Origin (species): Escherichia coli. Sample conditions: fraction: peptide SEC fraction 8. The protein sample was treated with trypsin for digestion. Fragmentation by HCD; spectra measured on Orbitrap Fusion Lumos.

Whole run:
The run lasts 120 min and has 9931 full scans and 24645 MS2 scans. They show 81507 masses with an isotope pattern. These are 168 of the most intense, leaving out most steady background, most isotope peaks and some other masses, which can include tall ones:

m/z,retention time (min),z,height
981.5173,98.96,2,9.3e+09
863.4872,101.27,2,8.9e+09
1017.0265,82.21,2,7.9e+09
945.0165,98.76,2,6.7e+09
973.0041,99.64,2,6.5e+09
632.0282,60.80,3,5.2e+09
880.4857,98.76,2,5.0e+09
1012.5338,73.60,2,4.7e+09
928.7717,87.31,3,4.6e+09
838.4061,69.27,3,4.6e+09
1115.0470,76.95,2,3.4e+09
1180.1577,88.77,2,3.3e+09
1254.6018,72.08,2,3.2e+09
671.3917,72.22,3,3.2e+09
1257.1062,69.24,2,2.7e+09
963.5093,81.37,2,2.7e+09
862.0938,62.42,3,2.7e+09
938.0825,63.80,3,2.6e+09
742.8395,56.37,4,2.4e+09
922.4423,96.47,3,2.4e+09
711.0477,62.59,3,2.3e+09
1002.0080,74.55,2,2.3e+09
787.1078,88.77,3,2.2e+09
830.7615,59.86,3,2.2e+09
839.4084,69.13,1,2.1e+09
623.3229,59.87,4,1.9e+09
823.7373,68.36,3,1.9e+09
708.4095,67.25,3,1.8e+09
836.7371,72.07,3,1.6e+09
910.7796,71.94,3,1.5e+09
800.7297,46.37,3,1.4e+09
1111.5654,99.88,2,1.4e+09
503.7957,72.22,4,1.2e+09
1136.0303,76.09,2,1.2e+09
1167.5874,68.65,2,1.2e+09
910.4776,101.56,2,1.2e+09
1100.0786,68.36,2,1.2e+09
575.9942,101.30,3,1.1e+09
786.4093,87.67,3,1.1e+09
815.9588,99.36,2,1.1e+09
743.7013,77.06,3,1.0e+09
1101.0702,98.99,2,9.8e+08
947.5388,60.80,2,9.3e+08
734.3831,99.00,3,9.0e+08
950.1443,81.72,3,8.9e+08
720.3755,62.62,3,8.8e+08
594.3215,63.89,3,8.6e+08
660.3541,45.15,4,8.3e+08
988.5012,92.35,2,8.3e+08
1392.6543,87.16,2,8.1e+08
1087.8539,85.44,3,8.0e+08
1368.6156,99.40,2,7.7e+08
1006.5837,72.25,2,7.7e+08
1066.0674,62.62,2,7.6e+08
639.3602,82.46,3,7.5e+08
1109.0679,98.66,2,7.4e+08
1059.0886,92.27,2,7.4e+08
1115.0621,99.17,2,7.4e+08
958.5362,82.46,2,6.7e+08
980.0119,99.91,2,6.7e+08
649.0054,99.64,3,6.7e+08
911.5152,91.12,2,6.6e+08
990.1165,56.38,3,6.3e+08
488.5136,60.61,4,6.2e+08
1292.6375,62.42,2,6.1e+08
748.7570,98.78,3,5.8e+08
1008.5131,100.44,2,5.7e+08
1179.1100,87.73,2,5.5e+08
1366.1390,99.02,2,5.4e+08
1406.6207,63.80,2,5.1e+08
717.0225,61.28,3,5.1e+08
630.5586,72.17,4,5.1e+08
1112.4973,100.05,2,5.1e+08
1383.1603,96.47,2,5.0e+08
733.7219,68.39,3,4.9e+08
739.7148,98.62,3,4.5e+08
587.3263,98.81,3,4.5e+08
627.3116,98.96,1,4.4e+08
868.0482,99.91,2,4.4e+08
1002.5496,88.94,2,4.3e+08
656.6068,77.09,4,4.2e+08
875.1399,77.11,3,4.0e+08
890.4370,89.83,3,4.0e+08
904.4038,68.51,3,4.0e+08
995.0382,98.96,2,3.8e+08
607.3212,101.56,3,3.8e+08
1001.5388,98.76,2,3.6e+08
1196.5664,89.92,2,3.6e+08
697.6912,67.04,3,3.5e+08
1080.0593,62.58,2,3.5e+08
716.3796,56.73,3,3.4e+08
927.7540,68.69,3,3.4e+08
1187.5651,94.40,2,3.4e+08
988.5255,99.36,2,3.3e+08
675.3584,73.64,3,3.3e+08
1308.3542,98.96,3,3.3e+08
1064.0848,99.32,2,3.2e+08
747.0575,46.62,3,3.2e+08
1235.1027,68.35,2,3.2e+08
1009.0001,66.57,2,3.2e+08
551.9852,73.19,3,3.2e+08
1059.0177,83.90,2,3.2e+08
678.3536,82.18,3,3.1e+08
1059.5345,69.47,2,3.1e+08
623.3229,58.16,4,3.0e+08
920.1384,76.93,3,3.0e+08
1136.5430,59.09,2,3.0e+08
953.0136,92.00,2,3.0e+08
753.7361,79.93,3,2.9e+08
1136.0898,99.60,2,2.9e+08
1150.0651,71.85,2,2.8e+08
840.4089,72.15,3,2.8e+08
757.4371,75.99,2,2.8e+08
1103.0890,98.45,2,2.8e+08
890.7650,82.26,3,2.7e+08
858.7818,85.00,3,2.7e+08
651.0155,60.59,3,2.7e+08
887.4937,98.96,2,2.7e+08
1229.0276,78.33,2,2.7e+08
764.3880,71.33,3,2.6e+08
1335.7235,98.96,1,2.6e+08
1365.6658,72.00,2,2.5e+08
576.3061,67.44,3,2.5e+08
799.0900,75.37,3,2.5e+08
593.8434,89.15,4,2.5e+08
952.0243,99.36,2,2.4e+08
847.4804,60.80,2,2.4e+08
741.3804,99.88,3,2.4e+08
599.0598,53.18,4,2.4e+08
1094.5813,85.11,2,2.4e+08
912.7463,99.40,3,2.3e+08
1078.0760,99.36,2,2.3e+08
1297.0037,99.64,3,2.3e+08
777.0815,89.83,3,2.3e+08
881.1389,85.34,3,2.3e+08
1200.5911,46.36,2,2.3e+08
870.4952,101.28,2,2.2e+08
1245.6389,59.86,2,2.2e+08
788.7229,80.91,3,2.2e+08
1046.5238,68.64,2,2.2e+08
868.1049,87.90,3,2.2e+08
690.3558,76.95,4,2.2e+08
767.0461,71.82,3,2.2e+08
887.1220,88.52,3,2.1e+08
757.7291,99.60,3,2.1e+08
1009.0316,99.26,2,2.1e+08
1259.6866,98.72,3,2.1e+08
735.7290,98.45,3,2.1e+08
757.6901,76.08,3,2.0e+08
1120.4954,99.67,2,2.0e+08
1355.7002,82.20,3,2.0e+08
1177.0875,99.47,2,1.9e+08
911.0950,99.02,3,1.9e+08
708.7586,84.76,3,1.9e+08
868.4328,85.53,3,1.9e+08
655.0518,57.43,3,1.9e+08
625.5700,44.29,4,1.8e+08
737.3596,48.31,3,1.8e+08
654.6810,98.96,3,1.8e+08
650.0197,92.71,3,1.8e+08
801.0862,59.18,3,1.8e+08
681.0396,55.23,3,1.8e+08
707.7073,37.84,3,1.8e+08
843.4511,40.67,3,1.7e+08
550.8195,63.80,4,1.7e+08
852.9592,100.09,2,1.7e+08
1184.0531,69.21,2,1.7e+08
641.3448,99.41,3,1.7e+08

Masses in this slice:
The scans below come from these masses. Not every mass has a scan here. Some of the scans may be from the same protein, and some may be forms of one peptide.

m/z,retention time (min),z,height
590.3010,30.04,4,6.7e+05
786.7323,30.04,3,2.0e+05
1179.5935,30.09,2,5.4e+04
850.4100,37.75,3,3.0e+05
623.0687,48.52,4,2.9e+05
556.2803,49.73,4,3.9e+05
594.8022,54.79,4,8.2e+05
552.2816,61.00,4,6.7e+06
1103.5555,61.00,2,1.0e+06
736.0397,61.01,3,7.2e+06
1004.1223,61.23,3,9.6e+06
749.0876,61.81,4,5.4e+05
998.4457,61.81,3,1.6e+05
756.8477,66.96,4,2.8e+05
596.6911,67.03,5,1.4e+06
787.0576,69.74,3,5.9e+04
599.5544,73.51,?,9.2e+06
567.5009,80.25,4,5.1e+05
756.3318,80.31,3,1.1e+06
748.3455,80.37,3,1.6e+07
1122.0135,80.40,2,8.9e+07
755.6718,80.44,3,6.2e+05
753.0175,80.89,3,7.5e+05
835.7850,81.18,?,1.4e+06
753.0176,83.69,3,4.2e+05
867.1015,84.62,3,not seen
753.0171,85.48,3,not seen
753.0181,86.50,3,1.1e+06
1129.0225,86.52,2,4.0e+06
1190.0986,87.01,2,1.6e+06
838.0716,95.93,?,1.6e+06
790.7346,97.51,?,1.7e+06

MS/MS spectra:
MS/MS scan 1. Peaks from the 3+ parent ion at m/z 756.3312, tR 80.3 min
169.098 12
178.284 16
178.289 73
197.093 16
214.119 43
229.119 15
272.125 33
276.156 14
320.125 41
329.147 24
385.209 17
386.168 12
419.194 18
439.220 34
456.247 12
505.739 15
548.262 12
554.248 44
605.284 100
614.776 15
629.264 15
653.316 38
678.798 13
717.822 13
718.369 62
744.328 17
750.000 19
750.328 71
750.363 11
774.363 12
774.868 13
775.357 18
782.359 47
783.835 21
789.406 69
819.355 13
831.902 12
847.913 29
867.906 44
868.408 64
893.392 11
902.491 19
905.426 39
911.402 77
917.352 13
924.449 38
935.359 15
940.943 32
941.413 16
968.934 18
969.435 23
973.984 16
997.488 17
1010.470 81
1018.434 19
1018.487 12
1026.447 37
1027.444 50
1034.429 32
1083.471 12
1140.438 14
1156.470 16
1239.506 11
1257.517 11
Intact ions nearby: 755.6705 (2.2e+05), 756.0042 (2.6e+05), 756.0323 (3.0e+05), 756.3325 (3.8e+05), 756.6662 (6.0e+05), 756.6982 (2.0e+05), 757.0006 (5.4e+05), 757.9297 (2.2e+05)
Fragment matches:
276.156 → y2
439.220 → y3
554.248 → y4
653.316 → y5
782.359 → y6
911.402 → y7
1010.470 → y8
505.739 → y8++
783.835 → y13++
819.355 → y14++
941.413 → y16++
1027.444 → y18++
214.119 → b2
329.147 → b3
386.168 → b4
1257.517 → b12
893.392 → y7-H2O
1018.434 → y18-H2O++
197.093 → b2-NH3
1140.438 → b11-H2O
1239.506 → b12-H2O
750.328 → parent-H2O+++
385.209 → internal GVVE
Putative IDs:
  VNDGPFADFNGVVEEVDYEK plus an aluminium ion in place of three protons (+23.958 Da), site not determined (0.90)

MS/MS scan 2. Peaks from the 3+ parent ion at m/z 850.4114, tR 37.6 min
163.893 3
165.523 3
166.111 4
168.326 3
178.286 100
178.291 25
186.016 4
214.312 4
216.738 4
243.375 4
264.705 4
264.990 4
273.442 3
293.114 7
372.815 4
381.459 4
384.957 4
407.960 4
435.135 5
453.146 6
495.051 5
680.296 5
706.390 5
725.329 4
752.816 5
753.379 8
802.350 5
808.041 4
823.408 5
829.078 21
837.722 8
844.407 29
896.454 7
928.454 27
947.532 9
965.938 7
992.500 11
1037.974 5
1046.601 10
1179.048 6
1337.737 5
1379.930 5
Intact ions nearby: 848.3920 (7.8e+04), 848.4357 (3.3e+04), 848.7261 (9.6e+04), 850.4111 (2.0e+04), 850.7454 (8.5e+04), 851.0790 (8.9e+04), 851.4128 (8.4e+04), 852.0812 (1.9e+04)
Fragment matches:
706.390 → y6
947.532 → y8
1046.601 → y9
1337.737 → y12
928.454 → y16++
992.500 → y17++
293.114 → b2
453.146 → b3
896.454 → y16-CH4SO++
435.135 → b3-H2O
829.078 → parent-CH4SO+++
844.407 → parent-H2O+++
Putative IDs:
  EYC[Carbamidomethyl]IKPM[Oxidation]NC[Carbamidomethyl]PGHVQIFNQGLK (0.90)

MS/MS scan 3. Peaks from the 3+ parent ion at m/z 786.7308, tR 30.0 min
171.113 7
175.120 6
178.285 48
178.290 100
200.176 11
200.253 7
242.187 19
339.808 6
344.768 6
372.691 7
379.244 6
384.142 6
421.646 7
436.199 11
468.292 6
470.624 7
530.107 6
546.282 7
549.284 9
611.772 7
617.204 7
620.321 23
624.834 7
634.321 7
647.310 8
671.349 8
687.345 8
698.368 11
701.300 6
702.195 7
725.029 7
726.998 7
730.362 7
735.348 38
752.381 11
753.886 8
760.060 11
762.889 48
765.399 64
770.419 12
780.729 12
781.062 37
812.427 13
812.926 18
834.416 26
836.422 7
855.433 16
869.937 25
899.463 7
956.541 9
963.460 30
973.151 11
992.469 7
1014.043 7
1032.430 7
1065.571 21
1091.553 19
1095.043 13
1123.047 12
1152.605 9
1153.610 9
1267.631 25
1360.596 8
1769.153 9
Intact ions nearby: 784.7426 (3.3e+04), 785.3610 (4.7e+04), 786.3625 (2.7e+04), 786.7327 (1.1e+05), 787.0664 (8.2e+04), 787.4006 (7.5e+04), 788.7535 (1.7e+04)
Fragment matches:
175.120 → y1
436.199 → y3
549.284 → y4
620.321 → y5
735.348 → y6
834.416 → y7
963.460 → y8
1091.553 → y9
546.282 → y9++
647.310 → y11++
752.381 → y13++
836.422 → y15++
1123.047 → y21++
171.113 → b2
687.345 → b7
855.433 → b9
1065.571 → b11
1152.605 → b12
1267.631 → b13
634.321 → b13++
698.368 → b14++
762.889 → b15++
812.427 → b16++
869.937 → b17++
671.349 → y6-CH4SO
770.419 → y7-CH4SO
899.463 → y8-CH4SO
753.886 → b15-H2O++
765.399 → parent-CH4SO+++
780.729 → parent-H2O+++
781.062 → parent-NH3+++
812.926 → b16++ 13C
1153.610 → b12 13C
Putative IDs:
  IGGTSDRPAPISDKEVDAIM[Oxidation]NR (0.99)

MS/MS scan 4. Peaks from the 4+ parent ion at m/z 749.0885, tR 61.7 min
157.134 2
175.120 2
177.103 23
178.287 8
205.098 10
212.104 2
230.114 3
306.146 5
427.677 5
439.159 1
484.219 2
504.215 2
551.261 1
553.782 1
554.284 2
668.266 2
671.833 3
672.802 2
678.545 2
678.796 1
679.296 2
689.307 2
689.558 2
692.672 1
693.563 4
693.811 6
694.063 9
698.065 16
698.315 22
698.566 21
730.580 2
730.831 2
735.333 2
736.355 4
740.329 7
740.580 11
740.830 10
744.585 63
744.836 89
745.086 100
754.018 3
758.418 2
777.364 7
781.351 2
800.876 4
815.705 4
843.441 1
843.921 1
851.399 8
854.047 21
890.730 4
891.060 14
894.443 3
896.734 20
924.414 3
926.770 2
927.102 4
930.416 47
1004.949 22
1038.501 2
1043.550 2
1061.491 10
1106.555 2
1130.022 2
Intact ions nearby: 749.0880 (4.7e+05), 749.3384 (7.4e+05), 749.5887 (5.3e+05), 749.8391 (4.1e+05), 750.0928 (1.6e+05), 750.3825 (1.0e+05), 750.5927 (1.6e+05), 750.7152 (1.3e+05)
Fragment matches:
175.120 → y1
551.261 → y9++
671.833 → y11++
736.355 → y12++
800.876 → y13++
851.399 → y14++
1004.949 → y16++
1061.491 → y17++
1130.022 → y18++
777.364 → y19+++
815.705 → y20+++
854.047 → y21+++
896.734 → y22+++
672.802 → y22++++
930.416 → y23+++
698.065 → y23++++
205.098 → b2
306.146 → b3
427.677 → b8-H2O++
484.219 → b9-H2O++
177.103 → a2
744.585 → parent-H2O++++
744.836 → parent-NH3++++
212.104 → internal TQ-H2O
230.114 → internal TQ
439.159 → internal DDAH
698.315 → y23++++ 13C
698.566 → y23++++ 13C2
745.086 → parent-NH3++++ 13C
Putative IDs:
  GFTQDDAHIFC[Carbamidomethyl]TEEQIRDEVN[Ammonia-loss]GC[Carbamidomethyl]IR (0.65)

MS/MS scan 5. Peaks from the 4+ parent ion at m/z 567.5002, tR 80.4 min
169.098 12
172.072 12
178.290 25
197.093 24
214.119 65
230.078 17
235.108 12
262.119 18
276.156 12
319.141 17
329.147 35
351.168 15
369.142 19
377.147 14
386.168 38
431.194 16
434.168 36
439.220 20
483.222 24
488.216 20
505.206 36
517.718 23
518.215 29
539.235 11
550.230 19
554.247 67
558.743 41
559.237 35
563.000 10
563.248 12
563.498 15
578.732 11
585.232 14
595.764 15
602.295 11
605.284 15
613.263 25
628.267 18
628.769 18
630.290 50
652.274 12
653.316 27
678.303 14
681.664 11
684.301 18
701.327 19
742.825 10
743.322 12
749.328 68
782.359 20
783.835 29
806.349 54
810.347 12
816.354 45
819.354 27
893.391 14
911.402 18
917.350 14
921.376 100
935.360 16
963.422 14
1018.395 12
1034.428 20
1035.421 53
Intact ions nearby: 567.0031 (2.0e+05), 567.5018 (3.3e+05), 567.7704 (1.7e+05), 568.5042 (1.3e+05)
The same neutral mass as scan 1, at another charge and at about the same time. A modification may sit on another residue here, which would move the fragments between the two sites. Recurring here: scan 1's b4, y2, y3, y4, y5, y6, y13++ and y14++.
Fragment matches:
276.156 → y2
439.220 → y3
554.247 → y4
653.316 → y5
782.359 → y6
935.360 → y7
1034.428 → y8
517.718 → y8++
595.764 → y10++
783.835 → y13++
819.354 → y14++
214.119 → b2
329.147 → b3
386.168 → b4
483.222 → b5
630.290 → b6
701.327 → b7
816.354 → b8
963.422 → b9
917.350 → y7-H2O
558.743 → y9-NH3++
810.347 → y14-H2O++
197.093 → b2-NH3
369.142 → b4-NH3
613.263 → b6-NH3
684.301 → b7-NH3
602.295 → a6
563.000 → parent-H2O++++
563.248 → parent-NH3++++
172.072 → internal NG
230.078 → internal ND
262.119 → internal FN
319.141 → internal FNG
377.147 → internal DFN
431.194 → internal PFAD
434.168 → internal DFNG
563.498 → parent-NH3++++ 13C
Putative IDs:
  VNDGPFADFNGVVEEVDYEK with an aluminium ion in place of three protons (+23.958 Da) (unlocalised) (0.90)

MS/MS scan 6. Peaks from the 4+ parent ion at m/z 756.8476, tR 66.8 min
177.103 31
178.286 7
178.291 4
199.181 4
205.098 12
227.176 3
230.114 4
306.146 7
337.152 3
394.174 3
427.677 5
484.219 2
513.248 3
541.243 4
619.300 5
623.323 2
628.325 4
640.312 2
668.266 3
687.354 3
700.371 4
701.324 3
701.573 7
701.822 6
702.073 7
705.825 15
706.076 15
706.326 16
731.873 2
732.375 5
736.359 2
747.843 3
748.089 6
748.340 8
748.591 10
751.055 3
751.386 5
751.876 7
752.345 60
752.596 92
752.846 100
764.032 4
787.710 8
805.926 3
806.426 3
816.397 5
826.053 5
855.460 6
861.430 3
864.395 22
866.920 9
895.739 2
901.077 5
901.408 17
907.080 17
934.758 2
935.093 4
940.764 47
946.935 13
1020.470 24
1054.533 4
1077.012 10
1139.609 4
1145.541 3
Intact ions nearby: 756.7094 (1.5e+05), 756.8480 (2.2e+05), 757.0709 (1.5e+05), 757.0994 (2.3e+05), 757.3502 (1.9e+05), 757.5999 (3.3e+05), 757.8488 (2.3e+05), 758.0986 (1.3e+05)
Fragment matches:
619.300 → y5
861.430 → y7
623.323 → y10++
687.354 → y11++
751.876 → y12++
816.397 → y13++
866.920 → y14++
946.935 → y15++
1020.470 → y16++
1077.012 → y17++
1145.541 → y18++
764.032 → y18+++
787.710 → y19+++
826.053 → y20+++
864.395 → y21+++
907.080 → y22+++
940.764 → y23+++
705.825 → y23++++
205.098 → b2
306.146 → b3
427.677 → b8-H2O++
484.219 → b9-H2O++
177.103 → a2
752.345 → parent-H2O++++
752.596 → parent-NH3++++
230.114 → internal TQ
706.076 → y23++++ 13C
706.326 → y23++++ 13C2
752.846 → parent-NH3++++ 13C
Putative IDs:
  GFTQDDAHIFC[Carbamidomethyl]TEEQIRDE[Methyl]VNGC[Carbamidomethyl]IR (0.70)

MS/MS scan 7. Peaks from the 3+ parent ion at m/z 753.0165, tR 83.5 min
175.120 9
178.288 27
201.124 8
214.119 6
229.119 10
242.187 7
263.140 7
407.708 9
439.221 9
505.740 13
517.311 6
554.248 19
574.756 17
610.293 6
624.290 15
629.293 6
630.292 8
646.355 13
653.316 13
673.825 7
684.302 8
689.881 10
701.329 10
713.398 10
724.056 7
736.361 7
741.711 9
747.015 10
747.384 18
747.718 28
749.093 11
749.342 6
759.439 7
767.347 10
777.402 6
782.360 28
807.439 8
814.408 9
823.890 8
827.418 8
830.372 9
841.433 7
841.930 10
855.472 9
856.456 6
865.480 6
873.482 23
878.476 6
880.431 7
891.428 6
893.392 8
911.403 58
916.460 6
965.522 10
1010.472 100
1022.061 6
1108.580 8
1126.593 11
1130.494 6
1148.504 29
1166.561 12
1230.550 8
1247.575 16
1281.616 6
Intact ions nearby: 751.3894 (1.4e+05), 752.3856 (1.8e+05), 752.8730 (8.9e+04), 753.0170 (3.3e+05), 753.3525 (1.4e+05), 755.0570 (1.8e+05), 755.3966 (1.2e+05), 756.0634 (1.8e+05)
Fragment matches: none
Putative IDs: no confident match

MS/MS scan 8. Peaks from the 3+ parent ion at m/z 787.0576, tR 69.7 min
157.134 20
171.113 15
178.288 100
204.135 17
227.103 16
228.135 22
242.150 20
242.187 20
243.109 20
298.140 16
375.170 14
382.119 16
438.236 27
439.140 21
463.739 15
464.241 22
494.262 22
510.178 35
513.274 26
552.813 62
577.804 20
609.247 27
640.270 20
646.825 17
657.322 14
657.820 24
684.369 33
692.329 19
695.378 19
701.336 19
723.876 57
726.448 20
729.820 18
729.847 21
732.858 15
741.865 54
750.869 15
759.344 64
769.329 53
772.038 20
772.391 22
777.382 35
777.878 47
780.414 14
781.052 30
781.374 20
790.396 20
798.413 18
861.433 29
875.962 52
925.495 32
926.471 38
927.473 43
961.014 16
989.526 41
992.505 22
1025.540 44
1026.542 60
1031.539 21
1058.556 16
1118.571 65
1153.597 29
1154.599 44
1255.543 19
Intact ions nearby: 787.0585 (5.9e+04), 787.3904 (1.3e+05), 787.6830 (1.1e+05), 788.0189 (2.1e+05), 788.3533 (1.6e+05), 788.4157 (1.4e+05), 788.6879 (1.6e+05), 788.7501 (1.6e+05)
Fragment matches:
204.135 → y2
438.236 → y4
552.813 → y10++
695.378 → y13++
875.962 → y16++
925.495 → y17++
961.014 → y18++
989.526 → y19++
382.119 → b3
439.140 → b4
510.178 → b5
609.247 → b6
1255.543 → b12
781.052 → parent-H2O+++
781.374 → parent-NH3+++
228.135 → internal GAV
Putative IDs:
  C[Pyro-carbamidomethyl]THGAVFDVAVDIRPNSVSFGK (0.40)

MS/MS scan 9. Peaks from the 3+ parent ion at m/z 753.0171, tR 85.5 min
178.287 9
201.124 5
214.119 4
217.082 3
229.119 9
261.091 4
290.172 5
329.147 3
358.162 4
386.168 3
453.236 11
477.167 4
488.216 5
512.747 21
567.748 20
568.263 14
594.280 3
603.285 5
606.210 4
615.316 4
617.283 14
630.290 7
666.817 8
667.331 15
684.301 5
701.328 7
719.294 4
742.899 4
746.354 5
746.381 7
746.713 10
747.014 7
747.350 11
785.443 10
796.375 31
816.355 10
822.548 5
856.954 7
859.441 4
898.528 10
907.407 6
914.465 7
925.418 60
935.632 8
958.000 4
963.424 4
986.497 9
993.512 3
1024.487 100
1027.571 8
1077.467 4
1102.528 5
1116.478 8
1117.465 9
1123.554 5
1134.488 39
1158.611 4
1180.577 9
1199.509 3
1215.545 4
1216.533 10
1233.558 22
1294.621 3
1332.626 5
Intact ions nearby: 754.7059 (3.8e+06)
Relative to scan 5, the neutral mass is about 9.94 Da lighter. Recurring here: scan 5's b2, b3, b4, b6, b7, b8 and b9. Moved by the same mass, divided by the ion's charge: scan 5's y7 to 925.418, y8 to 1024.487, y8++ to 512.747.
Fragment matches:
290.172 → y2
453.236 → y3
568.263 → y4
667.331 → y5
796.375 → y6
925.418 → y7
1024.487 → y8
512.747 → y8++
1123.554 → y9
1180.577 → y10
1294.621 → y11
214.119 → b2
329.147 → b3
386.168 → b4
630.290 → b6
701.328 → b7
816.355 → b8
963.424 → b9
1077.467 → b10
1134.488 → b11
1233.558 → b12
1332.626 → b13
907.407 → y7-H2O
684.301 → b7-NH3
1116.478 → b11-H2O
1117.465 → b11-NH3
1215.545 → b12-H2O
1216.533 → b12-NH3
747.014 → parent-H2O+++
201.124 → internal VE-CO
229.119 → internal VE
358.162 → internal VEE
747.350 → parent-H2O+++ 13C
Putative IDs:
  VNDGPFADFNGVVEEVDYE[Methyl]K (0.90)

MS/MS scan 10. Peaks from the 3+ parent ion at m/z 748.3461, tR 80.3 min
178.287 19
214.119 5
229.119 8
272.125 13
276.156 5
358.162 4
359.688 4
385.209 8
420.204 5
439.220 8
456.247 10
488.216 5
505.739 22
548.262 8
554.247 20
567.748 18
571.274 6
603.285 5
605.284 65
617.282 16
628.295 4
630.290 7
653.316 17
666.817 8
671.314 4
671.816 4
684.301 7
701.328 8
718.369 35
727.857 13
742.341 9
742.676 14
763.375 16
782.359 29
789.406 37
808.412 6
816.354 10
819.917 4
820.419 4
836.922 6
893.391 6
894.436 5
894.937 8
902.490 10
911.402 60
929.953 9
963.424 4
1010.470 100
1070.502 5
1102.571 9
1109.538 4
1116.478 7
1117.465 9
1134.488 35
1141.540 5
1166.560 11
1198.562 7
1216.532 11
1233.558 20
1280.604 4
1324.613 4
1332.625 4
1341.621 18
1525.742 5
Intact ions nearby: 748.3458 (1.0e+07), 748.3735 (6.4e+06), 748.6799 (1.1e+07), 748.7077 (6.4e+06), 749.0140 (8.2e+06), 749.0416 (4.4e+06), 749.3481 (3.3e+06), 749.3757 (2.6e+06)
Relative to scan 9, this peptide measures about 14.01 Da lighter. Recurring here: that scan's b2, b6, b7, b8, b9, b11, b12 and b13. Moved by the same mass: that scan's y2 to 276.156, y3 to 439.220, y4 to 554.247, y5 to 653.316, y6 to 782.359.
Fragment matches:
276.156 → y2
439.220 → y3
554.247 → y4
653.316 → y5
782.359 → y6
911.402 → y7
1010.470 → y8
505.739 → y8++
1109.538 → y9
1166.560 → y10
1280.604 → y11
214.119 → b2
630.290 → b6
701.328 → b7
816.354 → b8
963.424 → b9
1134.488 → b11
1233.558 → b12
1332.625 → b13
893.391 → y7-H2O
684.301 → b7-NH3
1116.478 → b11-H2O
1117.465 → b11-NH3
1216.532 → b12-NH3
742.341 → parent-H2O+++
742.676 → parent-NH3+++
229.119 → internal VE
358.162 → internal VEE
385.209 → internal GVVE
Putative IDs:
  VNDGPFADFNGVVEEVDYEK (0.99)

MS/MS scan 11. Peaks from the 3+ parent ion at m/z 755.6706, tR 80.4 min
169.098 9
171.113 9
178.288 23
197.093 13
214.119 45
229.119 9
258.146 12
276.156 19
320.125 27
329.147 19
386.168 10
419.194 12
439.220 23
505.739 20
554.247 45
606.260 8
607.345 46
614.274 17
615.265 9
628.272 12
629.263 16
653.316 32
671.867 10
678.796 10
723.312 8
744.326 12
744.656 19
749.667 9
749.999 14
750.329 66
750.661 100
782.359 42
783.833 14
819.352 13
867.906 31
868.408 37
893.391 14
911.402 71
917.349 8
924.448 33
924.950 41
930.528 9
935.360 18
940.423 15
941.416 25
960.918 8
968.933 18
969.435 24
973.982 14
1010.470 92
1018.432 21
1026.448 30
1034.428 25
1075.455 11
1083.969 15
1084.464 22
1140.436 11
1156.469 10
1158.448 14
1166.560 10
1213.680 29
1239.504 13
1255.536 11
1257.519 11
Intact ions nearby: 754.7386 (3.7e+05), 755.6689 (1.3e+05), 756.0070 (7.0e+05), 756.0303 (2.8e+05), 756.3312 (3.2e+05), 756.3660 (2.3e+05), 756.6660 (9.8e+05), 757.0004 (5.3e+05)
Against scan 10, the neutral mass is about 21.97 Da heavier. The peaks in common include that scan's y3, y4, y5, y6, y7, y8, y8++ and y10. Shifted by that mass: scan 10's b11 to 1156.469, b12 to 1255.536.
Fragment matches:
276.156 → y2
439.220 → y3
554.247 → y4
653.316 → y5
782.359 → y6
911.402 → y7
1010.470 → y8
505.739 → y8++
1166.560 → y10
940.423 → y16++
968.933 → y17++
1026.448 → y18++
214.119 → b2
329.147 → b3
386.168 → b4
1156.469 → b11
1255.536 → b12
258.146 → y2-H2O
893.391 → y7-H2O
197.093 → b2-NH3
749.667 → parent-H2O+++
749.999 → parent-NH3+++
969.435 → y17++ 13C
Putative IDs:
  VNDGPFADFNGVVEEVDYEK + a sodium ion in place of a proton (+21.982 Da) (site open) (0.90)

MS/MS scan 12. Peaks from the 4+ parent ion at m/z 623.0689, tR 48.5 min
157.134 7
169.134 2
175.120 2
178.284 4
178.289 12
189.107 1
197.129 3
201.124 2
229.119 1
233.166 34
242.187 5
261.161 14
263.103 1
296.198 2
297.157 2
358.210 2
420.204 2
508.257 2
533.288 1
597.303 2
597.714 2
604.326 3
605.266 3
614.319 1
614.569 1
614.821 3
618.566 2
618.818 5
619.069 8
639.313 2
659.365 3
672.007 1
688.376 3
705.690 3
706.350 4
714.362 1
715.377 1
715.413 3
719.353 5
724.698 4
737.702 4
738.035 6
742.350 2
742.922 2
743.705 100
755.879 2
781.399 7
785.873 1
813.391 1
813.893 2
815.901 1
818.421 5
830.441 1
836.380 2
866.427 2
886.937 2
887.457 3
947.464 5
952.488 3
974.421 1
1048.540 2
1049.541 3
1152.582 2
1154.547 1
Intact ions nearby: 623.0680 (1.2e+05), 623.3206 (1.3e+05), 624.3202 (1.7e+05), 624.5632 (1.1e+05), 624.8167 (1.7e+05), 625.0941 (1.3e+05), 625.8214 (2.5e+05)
Fragment matches:
175.120 → y1
420.204 → y3
533.288 → y4
604.326 → y5
719.353 → y6
818.421 → y7
947.464 → y8
639.313 → y11++
672.007 → y18+++
705.690 → y19+++
724.698 → y20+++
743.705 → y21+++
781.399 → y22+++
261.161 → b2
233.166 → a2
618.566 → parent-H2O++++
618.818 → parent-NH3++++
201.124 → internal IS
229.119 → internal EV
619.069 → parent-NH3++++ 13C
Putative IDs:
  FIGGTSDRPAPISDKEVDAIMNR (0.99)

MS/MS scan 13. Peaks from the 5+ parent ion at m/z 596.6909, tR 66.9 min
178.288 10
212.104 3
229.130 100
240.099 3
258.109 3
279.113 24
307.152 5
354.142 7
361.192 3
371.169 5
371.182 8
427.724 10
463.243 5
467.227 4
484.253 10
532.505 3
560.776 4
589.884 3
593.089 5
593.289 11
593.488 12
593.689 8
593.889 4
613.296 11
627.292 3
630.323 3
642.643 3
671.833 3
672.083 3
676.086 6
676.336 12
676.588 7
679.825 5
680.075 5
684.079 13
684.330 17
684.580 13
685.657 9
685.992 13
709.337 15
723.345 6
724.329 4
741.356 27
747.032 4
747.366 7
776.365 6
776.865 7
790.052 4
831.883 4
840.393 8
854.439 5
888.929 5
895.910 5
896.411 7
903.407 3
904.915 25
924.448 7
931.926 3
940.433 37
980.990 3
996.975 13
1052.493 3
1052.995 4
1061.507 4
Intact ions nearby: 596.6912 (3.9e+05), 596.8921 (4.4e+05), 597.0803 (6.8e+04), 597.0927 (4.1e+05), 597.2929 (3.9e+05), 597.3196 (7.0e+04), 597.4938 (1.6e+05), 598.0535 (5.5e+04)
Fragment matches: none
Putative IDs: unassigned

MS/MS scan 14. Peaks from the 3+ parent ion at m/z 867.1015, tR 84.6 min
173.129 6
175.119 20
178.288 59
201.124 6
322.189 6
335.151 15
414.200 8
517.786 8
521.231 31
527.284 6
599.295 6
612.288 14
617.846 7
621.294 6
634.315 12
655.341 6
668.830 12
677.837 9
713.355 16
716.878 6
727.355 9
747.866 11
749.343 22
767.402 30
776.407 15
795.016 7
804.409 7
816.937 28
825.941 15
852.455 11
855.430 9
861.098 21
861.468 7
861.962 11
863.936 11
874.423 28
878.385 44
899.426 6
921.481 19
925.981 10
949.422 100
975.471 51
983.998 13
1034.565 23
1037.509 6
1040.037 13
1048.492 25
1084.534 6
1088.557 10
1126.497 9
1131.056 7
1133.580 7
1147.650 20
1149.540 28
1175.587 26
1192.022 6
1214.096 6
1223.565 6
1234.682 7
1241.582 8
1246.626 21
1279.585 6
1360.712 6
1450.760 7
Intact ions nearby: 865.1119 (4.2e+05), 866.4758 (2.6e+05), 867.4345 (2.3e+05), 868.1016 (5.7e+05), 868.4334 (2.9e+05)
Fragment matches:
175.119 → y1
335.151 → y2
521.231 → y3
634.315 → y4
749.343 → y5
878.385 → y6
949.422 → y7
1048.492 → y8
1149.540 → y9
921.481 → b9
1034.565 → b10
517.786 → b10++
1147.650 → b11
1234.682 → b12
617.846 → b12++
1450.760 → b14
776.407 → b15++
825.941 → b16++
861.468 → b17++
925.981 → b18++
1040.037 → b20++
804.409 → b8-H2O
716.878 → b14-H2O++
767.402 → b15-H2O++
816.937 → b16-H2O++
852.455 → b17-H2O++
861.098 → parent-H2O+++
173.129 → internal LS-CO
201.124 → internal LS
861.962 → b17++ 13C
Putative IDs:
  LASQDLHGVILSSETVAEDIWC[Carbamidomethyl]R (0.99)
Looks chimeric with: EGVQIQNENQTLASITFQNYFR (3+), giving y2 322.189, b4 414.200, b5 527.284, y4 599.295, b6 655.341, y5 727.355, y6 874.423, y7 975.471, y8 1088.557, y9 1175.587, b11 1241.582, y10 1246.626

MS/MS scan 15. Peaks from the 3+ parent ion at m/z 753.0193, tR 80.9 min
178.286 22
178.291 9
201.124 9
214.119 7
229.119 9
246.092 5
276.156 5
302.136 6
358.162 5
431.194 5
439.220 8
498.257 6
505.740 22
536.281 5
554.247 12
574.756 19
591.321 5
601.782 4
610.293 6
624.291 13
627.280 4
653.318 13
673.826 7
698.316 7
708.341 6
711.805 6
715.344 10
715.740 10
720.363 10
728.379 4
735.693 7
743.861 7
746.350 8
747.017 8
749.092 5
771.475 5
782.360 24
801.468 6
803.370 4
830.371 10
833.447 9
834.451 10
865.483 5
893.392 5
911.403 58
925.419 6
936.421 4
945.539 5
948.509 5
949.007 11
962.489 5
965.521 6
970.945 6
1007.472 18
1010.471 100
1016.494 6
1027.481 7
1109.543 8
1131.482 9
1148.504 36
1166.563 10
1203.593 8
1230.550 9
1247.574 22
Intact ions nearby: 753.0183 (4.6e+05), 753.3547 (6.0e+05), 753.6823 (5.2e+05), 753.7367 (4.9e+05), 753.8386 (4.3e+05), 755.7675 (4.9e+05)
Fragment matches: none
Putative IDs: no peptide assigned

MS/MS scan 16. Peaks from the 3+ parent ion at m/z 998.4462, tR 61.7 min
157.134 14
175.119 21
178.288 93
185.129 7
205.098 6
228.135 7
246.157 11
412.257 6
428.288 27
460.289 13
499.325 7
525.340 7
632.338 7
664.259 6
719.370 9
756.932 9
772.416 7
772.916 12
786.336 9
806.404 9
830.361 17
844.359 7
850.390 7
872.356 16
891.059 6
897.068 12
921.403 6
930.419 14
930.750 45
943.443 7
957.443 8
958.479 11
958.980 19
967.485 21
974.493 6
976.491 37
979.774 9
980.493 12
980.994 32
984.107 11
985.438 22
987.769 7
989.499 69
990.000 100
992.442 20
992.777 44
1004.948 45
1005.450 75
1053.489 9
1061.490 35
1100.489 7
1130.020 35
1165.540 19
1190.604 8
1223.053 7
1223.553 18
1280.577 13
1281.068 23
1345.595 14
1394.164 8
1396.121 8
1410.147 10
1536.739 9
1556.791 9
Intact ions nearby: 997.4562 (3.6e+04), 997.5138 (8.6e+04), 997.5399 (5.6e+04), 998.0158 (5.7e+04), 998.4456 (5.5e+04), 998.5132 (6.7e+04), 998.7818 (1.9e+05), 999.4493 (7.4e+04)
Fragment matches:
175.119 → y1
1004.948 → y16++
1061.490 → y17++
1130.020 → y18++
1165.540 → y19++
1223.053 → y20++
1280.577 → y21++
930.419 → y23+++
205.098 → b2
664.259 → b6
872.356 → b8
985.438 → b9
844.359 → a8
957.443 → a9
992.442 → parent-H2O+++
992.777 → parent-NH3+++
930.750 → y23+++ 13C
1005.450 → y16++ 13C
1223.553 → y20++ 13C
1281.068 → y21++ 13C
Putative IDs:
  GFTQDDAHIFC[Carbamidomethyl]TEEQIRDEVN[Ammonia-loss]GC[Carbamidomethyl]IR (0.25)
  GFTQDDAHIFC[Carbamidomethyl]TEEQ[Ammonia-loss]IRDEVNGC[Carbamidomethyl]IR (0.05)
The peaks do not settle the modification site.

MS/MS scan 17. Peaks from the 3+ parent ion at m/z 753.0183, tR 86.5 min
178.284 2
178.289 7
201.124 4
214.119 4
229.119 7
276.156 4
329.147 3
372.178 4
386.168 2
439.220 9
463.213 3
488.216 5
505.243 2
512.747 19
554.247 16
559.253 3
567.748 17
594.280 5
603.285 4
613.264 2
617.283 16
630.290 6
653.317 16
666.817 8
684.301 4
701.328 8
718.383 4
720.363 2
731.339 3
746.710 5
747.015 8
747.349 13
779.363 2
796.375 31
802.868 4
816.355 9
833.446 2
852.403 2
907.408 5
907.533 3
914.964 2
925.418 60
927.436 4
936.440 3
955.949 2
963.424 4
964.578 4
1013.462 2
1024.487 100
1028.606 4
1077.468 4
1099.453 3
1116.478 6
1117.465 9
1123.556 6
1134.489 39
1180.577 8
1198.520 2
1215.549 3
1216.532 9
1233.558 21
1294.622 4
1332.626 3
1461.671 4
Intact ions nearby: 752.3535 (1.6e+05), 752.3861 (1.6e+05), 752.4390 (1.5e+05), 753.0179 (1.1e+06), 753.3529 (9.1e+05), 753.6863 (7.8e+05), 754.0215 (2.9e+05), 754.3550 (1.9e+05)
Same precursor as scan 9. A modification may sit on another residue here, which would move the fragments between the two sites. Shared peaks include that scan's b13, y6, y7, y8, y8++, y9, y10 and y11.
Fragment matches:
276.156 → y2
439.220 → y3
554.247 → y4
653.317 → y5
796.375 → y6
925.418 → y7
463.213 → y7++
1024.487 → y8
512.747 → y8++
1123.556 → y9
1180.577 → y10
1294.622 → y11
936.440 → y16++
214.119 → b2
329.147 → b3
386.168 → b4
630.290 → b6
701.328 → b7
816.355 → b8
963.424 → b9
1077.468 → b10
1134.489 → b11
1233.558 → b12
1332.626 → b13
1461.671 → b14
907.408 → y7-H2O
927.436 → y16-H2O++
955.949 → y17-H2O++
1013.462 → y18-H2O++
613.264 → b6-NH3
684.301 → b7-NH3
1116.478 → b11-H2O
1117.465 → b11-NH3
1215.549 → b12-H2O
1216.532 → b12-NH3
747.015 → parent-H2O+++
747.349 → parent-NH3+++
201.124 → internal VE-CO
229.119 → internal VE
372.178 → internal VEE[Methyl]
Putative IDs:
  VNDGPFADFNGVVEE[Methyl]VDYEK (0.90)

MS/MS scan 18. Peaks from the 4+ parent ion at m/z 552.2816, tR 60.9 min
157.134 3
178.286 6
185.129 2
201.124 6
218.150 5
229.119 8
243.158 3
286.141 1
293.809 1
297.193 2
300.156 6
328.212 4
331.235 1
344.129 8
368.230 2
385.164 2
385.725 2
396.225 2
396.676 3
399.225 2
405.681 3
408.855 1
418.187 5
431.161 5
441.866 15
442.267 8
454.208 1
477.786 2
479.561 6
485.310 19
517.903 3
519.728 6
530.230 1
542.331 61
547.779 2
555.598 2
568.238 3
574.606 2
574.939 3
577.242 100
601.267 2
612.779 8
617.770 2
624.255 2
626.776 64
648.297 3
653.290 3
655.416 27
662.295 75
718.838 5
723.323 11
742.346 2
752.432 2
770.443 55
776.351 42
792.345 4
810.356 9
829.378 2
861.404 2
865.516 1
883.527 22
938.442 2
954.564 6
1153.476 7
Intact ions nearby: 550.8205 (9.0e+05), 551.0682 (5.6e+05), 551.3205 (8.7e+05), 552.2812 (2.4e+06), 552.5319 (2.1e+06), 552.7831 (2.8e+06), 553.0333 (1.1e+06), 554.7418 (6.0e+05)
Fragment matches:
218.150 → y2
331.235 → y3
485.310 → y5
243.158 → y5++
542.331 → y6
655.416 → y7
328.212 → y7++
770.443 → y8
385.725 → y8++
883.527 → y9
442.267 → y9++
954.564 → y10
477.786 → y10++
624.255 → b5
723.323 → b6
810.356 → b7
405.681 → b7++
454.208 → b8++
519.728 → b9++
1153.476 → b10
577.242 → b10++
385.164 → b10+++
626.776 → b11++
418.187 → b11+++
662.295 → b12++
441.866 → b12+++
718.838 → b13++
479.561 → b13+++
776.351 → b14++
517.903 → b14+++
555.598 → b15+++
861.404 → b16++
574.606 → b16+++
938.442 → b18++
201.124 → y2-NH3
752.432 → y8-H2O
865.516 → y9-H2O
792.345 → b7-H2O
396.676 → b7-H2O++
568.238 → b10-H2O++
617.770 → b11-H2O++
653.290 → b12-H2O++
547.779 → parent-H2O++++
157.134 → internal AL-CO
185.129 → internal AL
229.119 → internal LD
286.141 → internal DVA
300.156 → internal ALD
344.129 → internal PMD
399.225 → internal DVAL
431.161 → internal SPMD
574.939 → b16+++ 13C
Putative IDs:
  HYDHAVSPMDVALDIGPGLAK (0.99)

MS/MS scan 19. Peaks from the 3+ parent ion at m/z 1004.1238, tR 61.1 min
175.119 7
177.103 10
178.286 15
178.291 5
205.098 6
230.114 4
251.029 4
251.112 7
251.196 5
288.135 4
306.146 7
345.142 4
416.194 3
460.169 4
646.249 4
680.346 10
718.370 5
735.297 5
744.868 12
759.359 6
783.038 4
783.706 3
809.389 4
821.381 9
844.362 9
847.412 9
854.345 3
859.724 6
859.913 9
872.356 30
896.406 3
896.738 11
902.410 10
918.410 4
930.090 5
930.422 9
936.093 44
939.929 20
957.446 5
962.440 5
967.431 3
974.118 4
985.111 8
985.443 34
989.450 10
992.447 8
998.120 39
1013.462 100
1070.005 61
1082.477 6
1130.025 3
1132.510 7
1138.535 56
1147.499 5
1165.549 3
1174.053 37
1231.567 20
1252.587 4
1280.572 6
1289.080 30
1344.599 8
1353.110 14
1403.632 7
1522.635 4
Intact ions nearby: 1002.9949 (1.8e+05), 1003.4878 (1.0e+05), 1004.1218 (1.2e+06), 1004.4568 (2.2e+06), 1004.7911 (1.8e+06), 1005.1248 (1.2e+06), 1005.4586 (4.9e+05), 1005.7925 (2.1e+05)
Fragment matches:
175.119 → y1
718.370 → y6
847.412 → y7
962.440 → y8
680.346 → y11++
744.868 → y12++
809.389 → y13++
859.913 → y14++
939.929 → y15++
1013.462 → y16++
1070.005 → y17++
1138.535 → y18++
1174.053 → y19++
1231.567 → y20++
1289.080 → y21++
1353.110 → y22++
902.410 → y22+++
1403.632 → y23++
936.093 → y23+++
985.111 → y24+++
205.098 → b2
306.146 → b3
735.297 → b7
872.356 → b8
985.443 → b9
1132.510 → b10
1522.635 → b13
1082.477 → b18++
1130.025 → y18-NH3++
1165.549 → y19-NH3++
1280.572 → y21-NH3++
1344.599 → y22-NH3++
288.135 → b3-H2O
416.194 → b4-H2O
646.249 → b6-H2O
854.345 → b8-H2O
967.431 → b9-H2O
177.103 → a2
844.362 → a8
957.446 → a9
998.120 → parent-H2O+++
230.114 → internal TQ
345.142 → internal TQD
460.169 → internal TQDD
Putative IDs:
  GFTQDDAHIFC[Carbamidomethyl]TEEQIRDEVNGC[Carbamidomethyl]IR (0.99)

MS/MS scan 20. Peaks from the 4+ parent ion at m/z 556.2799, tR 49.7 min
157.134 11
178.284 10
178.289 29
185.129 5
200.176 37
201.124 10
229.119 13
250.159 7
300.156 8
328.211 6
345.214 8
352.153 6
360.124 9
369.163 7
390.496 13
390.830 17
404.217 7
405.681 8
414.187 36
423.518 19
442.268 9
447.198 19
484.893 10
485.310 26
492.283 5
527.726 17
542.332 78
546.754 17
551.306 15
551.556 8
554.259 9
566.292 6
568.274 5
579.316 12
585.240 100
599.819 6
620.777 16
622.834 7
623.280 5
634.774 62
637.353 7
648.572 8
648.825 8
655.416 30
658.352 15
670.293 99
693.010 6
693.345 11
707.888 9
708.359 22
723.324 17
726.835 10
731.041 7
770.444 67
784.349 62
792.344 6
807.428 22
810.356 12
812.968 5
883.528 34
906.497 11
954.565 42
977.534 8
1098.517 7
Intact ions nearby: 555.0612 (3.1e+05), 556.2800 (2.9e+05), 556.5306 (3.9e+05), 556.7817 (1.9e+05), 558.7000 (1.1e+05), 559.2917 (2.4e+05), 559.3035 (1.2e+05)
Compared with scan 18, the neutral mass is about 15.99 Da heavier. The peaks in common include scan 18's y5, y6, y7, y7++, y8, y9, y9++ and y10. Shifted by that mass, divided by the ion's charge: that scan's b9++ to 527.726, b10++ to 585.240, b10+++ to 390.496, b11++ to 634.774, b11+++ to 423.518.
Fragment matches:
485.310 → y5
542.332 → y6
655.416 → y7
328.211 → y7++
770.444 → y8
883.528 → y9
442.268 → y9++
954.565 → y10
658.352 → y13++
723.324 → b6
810.356 → b7
405.681 → b7++
527.726 → b9++
352.153 → b9+++
585.240 → b10++
390.496 → b10+++
634.774 → b11++
423.518 → b11+++
670.293 → b12++
447.198 → b12+++
726.835 → b13++
484.893 → b13+++
784.349 → b14++
201.124 → y2-NH3
792.344 → b7-H2O
157.134 → internal AL-CO
185.129 → internal AL
229.119 → internal LD
300.156 → internal ALD
360.124 → internal PM[Oxidation]D
390.830 → b10+++ 13C
Putative IDs:
  HYDHAVSPM[Oxidation]DVALDIGPGLAK (0.99)

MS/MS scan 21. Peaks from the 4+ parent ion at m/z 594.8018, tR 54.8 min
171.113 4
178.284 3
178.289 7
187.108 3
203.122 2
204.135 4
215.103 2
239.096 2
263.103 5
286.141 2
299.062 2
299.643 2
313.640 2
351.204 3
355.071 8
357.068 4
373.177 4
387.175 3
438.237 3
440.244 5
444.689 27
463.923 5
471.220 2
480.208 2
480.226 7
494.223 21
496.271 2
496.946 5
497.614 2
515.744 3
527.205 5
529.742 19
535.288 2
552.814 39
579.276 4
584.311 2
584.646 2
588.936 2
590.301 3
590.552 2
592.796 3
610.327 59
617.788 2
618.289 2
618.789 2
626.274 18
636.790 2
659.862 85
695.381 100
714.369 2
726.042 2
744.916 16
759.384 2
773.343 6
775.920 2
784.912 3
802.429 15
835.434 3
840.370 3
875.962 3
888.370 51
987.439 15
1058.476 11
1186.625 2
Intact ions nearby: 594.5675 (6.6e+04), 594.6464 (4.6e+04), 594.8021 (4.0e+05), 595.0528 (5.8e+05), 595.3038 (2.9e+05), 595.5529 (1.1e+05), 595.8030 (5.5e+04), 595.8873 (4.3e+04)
Fragment matches:
204.135 → y2
351.204 → y3
438.237 → y4
835.434 → y8
496.271 → y9++
552.814 → y10++
610.327 → y11++
659.862 → y12++
440.244 → y12+++
695.381 → y13++
463.923 → y13+++
744.916 → y14++
496.946 → y14+++
802.429 → y15++
535.288 → y15+++
875.962 → y16++
584.311 → y16+++
527.205 → b5
626.274 → b6
313.640 → b6++
773.343 → b7
387.175 → b7++
888.370 → b8
444.689 → b8++
987.439 → b9
494.223 → b9++
1058.476 → b10
529.742 → b10++
579.276 → b11++
636.790 → b12++
187.108 → y2-NH3
590.301 → parent-H2O++++
171.113 → internal AV
215.103 → internal DV
263.103 → internal FD
286.141 → internal DVA
584.646 → y16+++ 13C
590.552 → parent-H2O++++ 13C
Putative IDs:
  C[Carbamidomethyl]THGAVFDVAVDIRPNSVSFGK (0.99)

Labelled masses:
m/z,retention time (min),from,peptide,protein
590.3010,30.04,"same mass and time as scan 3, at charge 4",IGGTSDRPAPISDKEVDAIM[Oxidation]NR,nusG
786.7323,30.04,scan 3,IGGTSDRPAPISDKEVDAIM[Oxidation]NR,nusG
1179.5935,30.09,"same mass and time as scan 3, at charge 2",IGGTSDRPAPISDKEVDAIM[Oxidation]NR,nusG
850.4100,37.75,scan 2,EYC[Carbamidomethyl]IKPM[Oxidation]NC[Carbamidomethyl]PGHVQIFNQGLK,thrS
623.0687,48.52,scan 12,FIGGTSDRPAPISDKEVDAIMNR,nusG
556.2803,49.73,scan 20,HYDHAVSPM[Oxidation]DVALDIGPGLAK,thrS
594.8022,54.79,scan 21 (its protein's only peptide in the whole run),C[Carbamidomethyl]THGAVFDVAVDIRPNSVSFGK,rfbC (rests on one peptide)
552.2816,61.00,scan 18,HYDHAVSPMDVALDIGPGLAK,thrS
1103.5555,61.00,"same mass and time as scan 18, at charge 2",HYDHAVSPMDVALDIGPGLAK,thrS
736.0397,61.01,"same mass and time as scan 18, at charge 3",HYDHAVSPMDVALDIGPGLAK,thrS
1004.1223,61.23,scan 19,GFTQDDAHIFC[Carbamidomethyl]TEEQIRDEVNGC[Carbamidomethyl]IR,thrS
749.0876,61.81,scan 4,GFTQDDAHIFC[Carbamidomethyl]TEEQIRDEVN[Ammonia-loss]GC[Carbamidomethyl]IR (uncertain),"thrS, if the peptide is right"
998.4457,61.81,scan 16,GFTQDDAHIFC[Carbamidomethyl]TEEQIRDEVN[Ammonia-loss]GC[Carbamidomethyl]IR (only a guess),"thrS, if the peptide is right"
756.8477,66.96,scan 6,GFTQDDAHIFC[Carbamidomethyl]TEEQIRDE[Methyl]VNGC[Carbamidomethyl]IR (uncertain),"thrS, if the peptide is right"
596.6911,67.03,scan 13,unknown,-
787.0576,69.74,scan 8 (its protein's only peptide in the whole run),C[Pyro-carbamidomethyl]THGAVFDVAVDIRPNSVSFGK (only a guess),"rfbC, if the peptide is right (rests on one peptide)"
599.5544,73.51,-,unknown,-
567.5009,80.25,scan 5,"VNDGPFADFNGVVEEVDYEK plus an aluminium ion in place of three protons (+23.958 Da), site not determined",nusG
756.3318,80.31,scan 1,VNDGPFADFNGVVEEVDYEK with an aluminium ion in place of three protons (+23.958 Da); the site is not settled,nusG
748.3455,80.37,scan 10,VNDGPFADFNGVVEEVDYEK,nusG
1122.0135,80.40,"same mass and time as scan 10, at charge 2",VNDGPFADFNGVVEEVDYEK,nusG
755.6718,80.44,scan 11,VNDGPFADFNGVVEEVDYEK with a sodium ion in place of a proton (+21.982 Da); the site is not settled,nusG
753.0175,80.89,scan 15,unknown,-
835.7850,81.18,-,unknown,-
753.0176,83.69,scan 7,unknown,-
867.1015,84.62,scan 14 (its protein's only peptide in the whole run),LASQDLHGVILSSETVAEDIWC[Carbamidomethyl]R,abpA (rests on one peptide)
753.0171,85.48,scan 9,VNDGPFADFNGVVEEVDYE[Methyl]K,nusG
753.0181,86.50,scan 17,VNDGPFADFNGVVEE[Methyl]VDYEK,nusG
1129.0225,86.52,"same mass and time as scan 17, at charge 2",VNDGPFADFNGVVEE[Methyl]VDYEK,nusG
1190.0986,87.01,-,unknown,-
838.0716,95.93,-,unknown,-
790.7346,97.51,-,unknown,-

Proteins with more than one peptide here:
- Scans 1, 3, 5, 9, 10, 11, 12 and 17: 3 peptides of Transcription termination/antitermination protein NusG (nusG, P0AFG1). These scans cover residues 92-114 and 136-155 of its 181 residues.
- Scans 2, 18, 19 and 20: 3 peptides of Threonine--tRNA ligase (thrS, Q8XE27). These scans cover residues 13-33, 326-346 and 378-402 of its 642 residues. Scans 4, 6 and 16 may belong here too.